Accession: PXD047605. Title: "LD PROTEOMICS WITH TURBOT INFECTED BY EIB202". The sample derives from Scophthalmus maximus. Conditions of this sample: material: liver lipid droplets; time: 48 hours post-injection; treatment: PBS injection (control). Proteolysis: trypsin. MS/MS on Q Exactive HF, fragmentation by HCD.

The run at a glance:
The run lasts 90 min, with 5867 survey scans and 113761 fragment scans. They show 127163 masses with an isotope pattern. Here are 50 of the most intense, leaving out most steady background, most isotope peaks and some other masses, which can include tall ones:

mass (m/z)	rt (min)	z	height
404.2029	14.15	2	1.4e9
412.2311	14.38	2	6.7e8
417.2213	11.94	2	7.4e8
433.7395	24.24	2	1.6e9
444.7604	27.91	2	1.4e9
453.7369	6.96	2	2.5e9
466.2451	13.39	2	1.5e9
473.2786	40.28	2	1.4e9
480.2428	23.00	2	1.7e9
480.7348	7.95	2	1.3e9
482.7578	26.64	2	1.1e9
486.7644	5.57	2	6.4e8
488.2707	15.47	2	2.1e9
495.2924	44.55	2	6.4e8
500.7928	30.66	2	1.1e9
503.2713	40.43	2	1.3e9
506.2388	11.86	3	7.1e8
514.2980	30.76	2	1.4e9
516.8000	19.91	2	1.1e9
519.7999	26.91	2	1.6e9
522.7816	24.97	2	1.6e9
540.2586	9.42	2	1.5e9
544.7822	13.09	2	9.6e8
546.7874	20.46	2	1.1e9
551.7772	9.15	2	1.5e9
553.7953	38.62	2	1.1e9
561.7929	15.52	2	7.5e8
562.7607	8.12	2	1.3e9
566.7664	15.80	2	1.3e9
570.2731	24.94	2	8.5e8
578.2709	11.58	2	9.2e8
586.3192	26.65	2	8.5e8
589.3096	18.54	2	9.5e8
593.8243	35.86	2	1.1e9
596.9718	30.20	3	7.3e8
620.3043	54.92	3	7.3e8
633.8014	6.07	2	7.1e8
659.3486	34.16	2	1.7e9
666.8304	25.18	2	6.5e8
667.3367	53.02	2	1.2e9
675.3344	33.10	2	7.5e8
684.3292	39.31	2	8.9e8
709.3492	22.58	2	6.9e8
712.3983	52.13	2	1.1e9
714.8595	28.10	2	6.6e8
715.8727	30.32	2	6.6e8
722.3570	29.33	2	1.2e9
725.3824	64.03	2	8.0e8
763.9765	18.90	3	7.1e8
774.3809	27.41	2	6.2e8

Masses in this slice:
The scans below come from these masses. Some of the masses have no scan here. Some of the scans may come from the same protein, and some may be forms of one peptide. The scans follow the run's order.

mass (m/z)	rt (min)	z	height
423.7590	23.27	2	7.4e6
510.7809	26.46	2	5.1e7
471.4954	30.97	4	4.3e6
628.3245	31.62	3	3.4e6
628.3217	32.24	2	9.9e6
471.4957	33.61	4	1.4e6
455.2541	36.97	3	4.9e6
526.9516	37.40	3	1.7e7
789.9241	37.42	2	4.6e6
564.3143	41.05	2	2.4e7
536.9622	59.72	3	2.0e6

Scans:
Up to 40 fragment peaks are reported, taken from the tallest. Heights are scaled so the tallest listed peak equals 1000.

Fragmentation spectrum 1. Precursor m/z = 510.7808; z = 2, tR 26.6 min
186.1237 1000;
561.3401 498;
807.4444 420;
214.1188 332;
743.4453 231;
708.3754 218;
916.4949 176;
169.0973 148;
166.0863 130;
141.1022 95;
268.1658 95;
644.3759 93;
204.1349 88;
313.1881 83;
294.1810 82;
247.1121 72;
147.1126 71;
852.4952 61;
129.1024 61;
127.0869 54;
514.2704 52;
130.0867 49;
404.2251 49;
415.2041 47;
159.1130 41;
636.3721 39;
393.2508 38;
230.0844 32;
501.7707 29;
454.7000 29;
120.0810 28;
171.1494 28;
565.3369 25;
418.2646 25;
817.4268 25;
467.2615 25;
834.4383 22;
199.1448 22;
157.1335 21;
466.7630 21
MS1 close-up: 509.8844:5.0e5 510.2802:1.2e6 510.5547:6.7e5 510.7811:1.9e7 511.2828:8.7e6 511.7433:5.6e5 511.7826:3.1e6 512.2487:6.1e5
Annotation:
- y1 +K, 147.11
- y2 +F, 294.18
- y3 +V, 393.25
- y5 +PA, 561.34
- y6 +M[Oxidation], 708.38
- y7 +V, 807.44
- y7^2+, 404.23
- b2 +NV, 214.12
- b3 +V, 313.19
- y1-H2O, 129.10
- y1-NH3, 130.09
- y6-CH4SO, 644.38
- y7-CH4SO, 743.45
- a2, 186.12
- p-H2O^2+, 501.77
- internal-PA-CO, 141.10
- internal-PA, 169.10
- internal-VV-CO, 171.15
- internal-VV, 199.14
- internal-VM[Oxidation], 247.11
- internal-PAV, 268.17
- internal-VM[Oxidation]PA, 415.20
- imm F, 120.08
Suggested sequence: NVVM[Oxidation]PAVFK
ID confidence: confident, 99%
Other candidates: n/a
From: Ribosomal protein L4 (RPL4, A0A8D3AUQ7)

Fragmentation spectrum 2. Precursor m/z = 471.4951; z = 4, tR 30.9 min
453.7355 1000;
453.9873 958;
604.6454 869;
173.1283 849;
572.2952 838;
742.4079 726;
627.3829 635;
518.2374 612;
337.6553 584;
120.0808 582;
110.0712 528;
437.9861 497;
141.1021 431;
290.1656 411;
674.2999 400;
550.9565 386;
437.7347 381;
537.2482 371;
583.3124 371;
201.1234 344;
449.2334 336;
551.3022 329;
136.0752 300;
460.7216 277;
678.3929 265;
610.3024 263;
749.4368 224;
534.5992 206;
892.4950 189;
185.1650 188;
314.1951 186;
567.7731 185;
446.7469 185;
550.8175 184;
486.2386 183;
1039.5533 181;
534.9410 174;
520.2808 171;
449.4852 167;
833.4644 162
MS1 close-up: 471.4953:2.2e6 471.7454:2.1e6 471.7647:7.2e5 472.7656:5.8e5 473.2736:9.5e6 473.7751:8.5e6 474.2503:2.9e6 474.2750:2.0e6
Annotation:
- y4, 537.25
- y5 +H, 674.30
- y5^2+, 337.66
- y7^2+ +FV, 460.72
- y8^2+ +N[Deamidated], 518.24
- y9^2+ +V, 567.77
- y13^3+, 534.60
- y14^3+ +I, 572.30
- y15^3+ +P, 604.65
- y15^4+, 453.74
- b7, 749.44
- y5-CH4SO, 610.30
- y8-CH4SO^2+, 486.24
- a2, 141.10
- internal-PIRPDV, 678.39
- imm H, 110.07
- imm F, 120.08
- y15^4+ isotope, 453.99
Suggested sequence: APIRPDVVN[Deamidated]FVHTNM[Oxidation]R
ID confidence: confident, 98%
Other candidates: n/a
From: Ribosomal protein L4 (RPL4, A0A8D3AUQ7)

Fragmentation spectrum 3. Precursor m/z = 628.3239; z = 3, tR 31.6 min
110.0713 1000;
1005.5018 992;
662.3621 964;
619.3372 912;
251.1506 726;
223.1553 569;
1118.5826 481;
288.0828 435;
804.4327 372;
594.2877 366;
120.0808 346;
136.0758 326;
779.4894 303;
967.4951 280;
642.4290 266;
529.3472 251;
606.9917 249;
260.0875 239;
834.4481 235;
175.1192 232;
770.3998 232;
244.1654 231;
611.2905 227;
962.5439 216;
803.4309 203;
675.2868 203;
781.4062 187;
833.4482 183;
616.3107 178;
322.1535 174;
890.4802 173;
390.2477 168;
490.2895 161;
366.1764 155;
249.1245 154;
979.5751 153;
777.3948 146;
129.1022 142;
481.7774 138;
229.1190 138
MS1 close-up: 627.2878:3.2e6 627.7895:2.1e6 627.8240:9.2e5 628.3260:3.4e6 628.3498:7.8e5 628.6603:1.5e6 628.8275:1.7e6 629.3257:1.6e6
Annotation: none
Suggested sequence: unidentified

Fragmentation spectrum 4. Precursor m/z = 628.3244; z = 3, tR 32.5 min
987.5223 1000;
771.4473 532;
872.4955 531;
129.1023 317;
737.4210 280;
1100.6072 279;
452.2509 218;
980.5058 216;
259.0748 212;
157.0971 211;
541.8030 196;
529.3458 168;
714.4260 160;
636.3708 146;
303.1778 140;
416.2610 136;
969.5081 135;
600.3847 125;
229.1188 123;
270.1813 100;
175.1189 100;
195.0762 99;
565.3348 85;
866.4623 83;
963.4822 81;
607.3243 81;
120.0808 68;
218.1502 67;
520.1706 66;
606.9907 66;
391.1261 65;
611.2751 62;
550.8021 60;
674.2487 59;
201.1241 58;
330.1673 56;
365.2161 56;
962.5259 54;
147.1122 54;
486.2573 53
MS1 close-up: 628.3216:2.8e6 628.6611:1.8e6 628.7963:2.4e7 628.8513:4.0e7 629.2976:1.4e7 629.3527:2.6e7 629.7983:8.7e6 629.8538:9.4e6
Annotation:
- y1 +K, 147.11
- y9, 969.51
- y1-H2O, 129.10
- p-CH4SO^3+, 606.99
- p-CH4SO^3+ isotope, 607.32
Suggested sequence: M[Oxidation]NPSAQLRTPASSHNKK
ID confidence: doubtful, 30%
Other candidates: something unlisted (leaning, 70%)

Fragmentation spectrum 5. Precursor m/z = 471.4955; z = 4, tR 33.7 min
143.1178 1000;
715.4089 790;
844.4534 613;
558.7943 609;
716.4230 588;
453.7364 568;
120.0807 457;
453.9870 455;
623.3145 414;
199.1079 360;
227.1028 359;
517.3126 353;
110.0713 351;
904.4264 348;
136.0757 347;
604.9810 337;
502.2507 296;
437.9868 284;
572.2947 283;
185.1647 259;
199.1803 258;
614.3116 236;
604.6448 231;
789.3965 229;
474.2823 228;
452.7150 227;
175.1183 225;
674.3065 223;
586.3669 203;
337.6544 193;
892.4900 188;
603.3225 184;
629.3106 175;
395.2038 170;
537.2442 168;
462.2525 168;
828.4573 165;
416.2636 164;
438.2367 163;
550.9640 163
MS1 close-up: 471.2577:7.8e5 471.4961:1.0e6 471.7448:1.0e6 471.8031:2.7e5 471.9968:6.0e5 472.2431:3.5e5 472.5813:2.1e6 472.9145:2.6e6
Annotation:
- y1 +R, 175.12
- y4 +TNM[Oxidation], 537.24
- y5 +H, 674.31
- y5^2+, 337.65
- y14^3+, 572.29
- y15^3+ +P, 604.64
- y15^4+, 453.74
- imm H, 110.07
- imm F, 120.08
- y15^4+ isotope, 453.99
- y15^3+ isotope, 604.98
Suggested sequence: APIRPDVVN[Deamidated]FVHTNM[Oxidation]R
ID confidence: doubtful, 30%
Other candidates: something unlisted (leaning, 70%)
From: Ribosomal protein L4 (RPL4, A0A8D3AUQ7), if the peptide is right

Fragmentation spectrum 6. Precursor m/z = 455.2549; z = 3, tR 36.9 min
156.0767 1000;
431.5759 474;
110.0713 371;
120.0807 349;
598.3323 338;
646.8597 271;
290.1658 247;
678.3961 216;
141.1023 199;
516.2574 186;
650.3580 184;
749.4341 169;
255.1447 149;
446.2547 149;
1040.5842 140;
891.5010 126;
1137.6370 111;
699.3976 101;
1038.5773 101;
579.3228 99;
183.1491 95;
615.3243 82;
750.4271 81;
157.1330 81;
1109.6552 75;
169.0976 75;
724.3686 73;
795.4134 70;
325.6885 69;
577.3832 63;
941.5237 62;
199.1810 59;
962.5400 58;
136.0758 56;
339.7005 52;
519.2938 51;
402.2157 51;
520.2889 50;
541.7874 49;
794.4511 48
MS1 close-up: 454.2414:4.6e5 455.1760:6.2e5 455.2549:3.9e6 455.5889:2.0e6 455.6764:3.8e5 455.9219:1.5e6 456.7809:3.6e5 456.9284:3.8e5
Annotation:
- y1 +H, 156.08
- y2 +V, 255.14
- y3 +F, 402.22
- y4 +N, 516.26
- y5 +V, 615.32
- y9^2+, 541.79
- y10^2+ +I, 598.33
- y11^2+ +P, 646.86
- y11^3+, 431.58
- b2 +AP, 169.10
- b6, 650.36
- b6^2+, 325.69
- b7 +V, 749.43
- b9 +VN, 962.54
- a2, 141.10
- internal-PIRPD, 579.32
- internal-PIRPDV, 678.40
- imm H, 110.07
- imm F, 120.08
Suggested sequence: APIRPDVVNFVH
ID confidence: confident, 99%
Other candidates: n/a
From: Ribosomal protein L4 (RPL4, A0A8D3AUQ7)

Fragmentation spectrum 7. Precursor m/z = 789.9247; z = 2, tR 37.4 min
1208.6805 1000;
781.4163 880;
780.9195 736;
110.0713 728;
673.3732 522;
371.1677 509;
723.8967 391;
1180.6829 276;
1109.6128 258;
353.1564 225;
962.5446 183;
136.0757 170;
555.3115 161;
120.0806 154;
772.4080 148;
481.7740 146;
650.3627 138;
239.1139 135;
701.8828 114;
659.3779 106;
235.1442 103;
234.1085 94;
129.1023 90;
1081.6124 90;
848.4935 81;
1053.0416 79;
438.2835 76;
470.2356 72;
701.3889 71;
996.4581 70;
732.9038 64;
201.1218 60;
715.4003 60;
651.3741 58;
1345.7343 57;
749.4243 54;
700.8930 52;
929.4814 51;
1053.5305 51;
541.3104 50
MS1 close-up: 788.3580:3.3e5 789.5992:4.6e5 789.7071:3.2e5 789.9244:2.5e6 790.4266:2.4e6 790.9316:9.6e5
Relative to scan 6, the neutral mass is about 215.09 Da heavier. The peaks in common include scan 6's b6, b7 and b9. Moved by the same mass: scan 6's y1 to 371.17 (y3 here), y2 to 470.24 (y4 here).
Annotation:
- y2 +TN, 234.11
- y3 +H, 371.17
- y4 +V, 470.24
- y8, 929.48
- b4, 438.28
- b6 +PD, 650.36
- b7 +V, 749.42
- b8 +V, 848.49
- b9 +N, 962.54
- b9^2+, 481.77
- b10 +F, 1109.61
- b10^2+, 555.31
- b11 +V, 1208.68
- b12 +H, 1345.73
- b12^2+, 673.37
- b13^2+ +T, 723.90
- y3-H2O, 353.16
- a10, 1081.61
- a11, 1180.68
- p-H2O^2+, 780.92
- p-NH3^2+, 781.42
- internal-HT, 239.11
- imm H, 110.07
- imm F, 120.08
Suggested sequence: APIRPDVVNFVHTN
ID confidence: confident, 99%
Other candidates: n/a
From: Ribosomal protein L4 (RPL4, A0A8D3AUQ7)

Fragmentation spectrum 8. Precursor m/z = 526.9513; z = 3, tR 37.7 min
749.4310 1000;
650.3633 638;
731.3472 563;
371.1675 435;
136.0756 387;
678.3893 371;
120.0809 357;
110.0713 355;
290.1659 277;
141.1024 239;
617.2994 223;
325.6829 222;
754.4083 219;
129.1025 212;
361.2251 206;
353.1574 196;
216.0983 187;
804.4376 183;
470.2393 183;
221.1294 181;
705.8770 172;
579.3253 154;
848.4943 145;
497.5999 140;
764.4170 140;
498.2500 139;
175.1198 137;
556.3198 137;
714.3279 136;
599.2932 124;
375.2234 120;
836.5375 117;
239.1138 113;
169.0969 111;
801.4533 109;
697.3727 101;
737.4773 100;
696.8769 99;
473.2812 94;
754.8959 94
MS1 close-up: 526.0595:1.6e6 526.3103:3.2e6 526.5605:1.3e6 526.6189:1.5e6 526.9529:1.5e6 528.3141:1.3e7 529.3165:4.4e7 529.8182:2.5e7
The same neutral mass as scan 7, at another charge and at about the same time. Recurring here: scan 7's b6, b7, b8, y3 and y4.
Annotation:
- y3 +HTN, 371.17
- y4 +V, 470.24
- y5 +F, 617.30
- y6 +N, 731.35
- y12^2+, 705.88
- y13^2+ +P, 754.41
- b2 +AP, 169.10
- b6, 650.36
- b6^2+, 325.68
- b7 +V, 749.43
- b7^2+, 375.22
- b8 +V, 848.49
- y2-H2O, 216.10
- y3-H2O, 353.16
- y5-H2O, 599.29
- y6-NH3, 714.33
- y12-H2O^2+, 696.88
- y12-NH3^2+, 697.37
- a2, 141.10
- internal-HT, 239.11
- internal-NFVH, 498.25
- internal-PIRPD, 579.33
- internal-PIRPDV, 678.39
- imm H, 110.07
- imm F, 120.08
Suggested sequence: APIRPDVVNFVHTN
ID confidence: confident, 99%
Other candidates: n/a
From: Ribosomal protein L4 (RPL4, A0A8D3AUQ7)

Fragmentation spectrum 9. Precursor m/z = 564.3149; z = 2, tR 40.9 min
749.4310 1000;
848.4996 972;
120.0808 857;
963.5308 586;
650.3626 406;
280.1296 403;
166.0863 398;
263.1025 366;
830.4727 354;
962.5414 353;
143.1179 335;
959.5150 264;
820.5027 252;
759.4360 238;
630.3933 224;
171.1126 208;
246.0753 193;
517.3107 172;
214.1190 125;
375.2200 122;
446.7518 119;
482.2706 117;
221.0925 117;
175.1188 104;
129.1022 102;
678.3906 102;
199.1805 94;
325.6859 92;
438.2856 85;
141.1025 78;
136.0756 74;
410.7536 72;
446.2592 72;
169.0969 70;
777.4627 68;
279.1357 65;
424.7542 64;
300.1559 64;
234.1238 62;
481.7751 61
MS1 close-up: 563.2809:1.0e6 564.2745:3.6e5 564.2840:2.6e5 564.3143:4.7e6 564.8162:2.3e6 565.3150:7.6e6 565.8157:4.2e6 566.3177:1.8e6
Compared with scan 6, the neutral mass is about 236.13 Da lighter. Recurring here: that scan's b2, b6, b6^2+, b7 and b9. Shifted by that mass: that scan's y3 to 166.09 (y1 here), y4 to 280.13 (y2 here).
Annotation:
- y1 +F, 166.09
- y2 +N, 280.13
- b2 +AP, 169.10
- b4 +IR, 438.29
- b6 +PD, 650.36
- b6^2+, 325.69
- b7 +V, 749.43
- b7^2+, 375.22
- b8 +V, 848.50
- b8^2+, 424.75
- b9 +N, 962.54
- b9^2+, 481.78
- y2-NH3, 263.10
- a2, 141.10
- a8, 820.50
- internal-VN, 214.12
- internal-IRPD, 482.27
- internal-PIRPDV, 678.39
- imm F, 120.08
Suggested sequence: APIRPDVVNF
ID confidence: confident, 99%
Other candidates: n/a
From: Ribosomal protein L4 (RPL4, A0A8D3AUQ7)

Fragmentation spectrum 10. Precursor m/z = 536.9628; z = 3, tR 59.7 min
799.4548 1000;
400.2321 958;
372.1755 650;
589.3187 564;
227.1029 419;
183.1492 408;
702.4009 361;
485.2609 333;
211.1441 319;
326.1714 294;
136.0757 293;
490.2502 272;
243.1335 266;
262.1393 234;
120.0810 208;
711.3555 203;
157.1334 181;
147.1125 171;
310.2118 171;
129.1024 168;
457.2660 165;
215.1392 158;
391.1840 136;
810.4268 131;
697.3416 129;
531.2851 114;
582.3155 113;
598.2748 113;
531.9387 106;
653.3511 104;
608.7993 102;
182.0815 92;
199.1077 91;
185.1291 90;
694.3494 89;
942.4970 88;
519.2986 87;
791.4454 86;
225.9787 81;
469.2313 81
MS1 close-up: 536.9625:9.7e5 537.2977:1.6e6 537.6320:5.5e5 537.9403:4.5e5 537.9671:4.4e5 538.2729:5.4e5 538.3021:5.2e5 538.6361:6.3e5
Annotation:
- y1 +K, 147.11
- y2 +D, 262.14
- y3 +E, 391.18
- y4 +V, 490.25
- y5 +V, 589.32
- y6 +L, 702.40
- y7 +P, 799.45
- y7^2+, 400.23
- b2 +IE, 243.13
- b3 +E, 372.18
- b4 +I, 485.26
- b5 +P, 582.32
- b6 +E, 711.36
- b7 +V, 810.43
- y1-H2O, 129.10
- a2, 215.14
- a4, 457.27
- p-NH3^3+, 531.29
- internal-IP-CO, 183.15
- internal-PE-CO, 199.11
- internal-IP, 211.14
- internal-PE, 227.10
- internal-VPL, 310.21
- internal-PEV, 326.17
- internal-EEIP, 469.23
- internal-PLVVED, 653.35
Suggested sequence: IEEIPEVPLVVEDK
ID confidence: confident, 99%
Other candidates: n/a
From: Ribosomal protein L4 (RPL4, A0A8D3AUQ7)

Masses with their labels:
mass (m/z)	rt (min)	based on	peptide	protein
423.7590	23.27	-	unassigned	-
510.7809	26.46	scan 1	NVVM[Oxidation]PAVFK	RPL4
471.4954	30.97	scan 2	APIRPDVVN[Deamidated]FVHTNM[Oxidation]R	RPL4
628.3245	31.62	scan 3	unassigned	-
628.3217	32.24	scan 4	M[Oxidation]NPSAQLRTPASSHNKK (only a guess)	-
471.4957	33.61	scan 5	APIRPDVVN[Deamidated]FVHTNM[Oxidation]R (only a guess)	RPL4, if the peptide is right
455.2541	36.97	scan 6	APIRPDVVNFVH	RPL4
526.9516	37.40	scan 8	APIRPDVVNFVHTN	RPL4
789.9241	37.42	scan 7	APIRPDVVNFVHTN	RPL4
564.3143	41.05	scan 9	APIRPDVVNF	RPL4
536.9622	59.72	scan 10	IEEIPEVPLVVEDK	RPL4

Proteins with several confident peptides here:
- Scans 1, 2, 6, 7, 8, 9 and 10: 6 peptides of Ribosomal protein L4 (RPL4, A0A8D3AUQ7). These scans cover residues 30-54 and 153-166 of its 383 residues. Scan 5 may belong here too.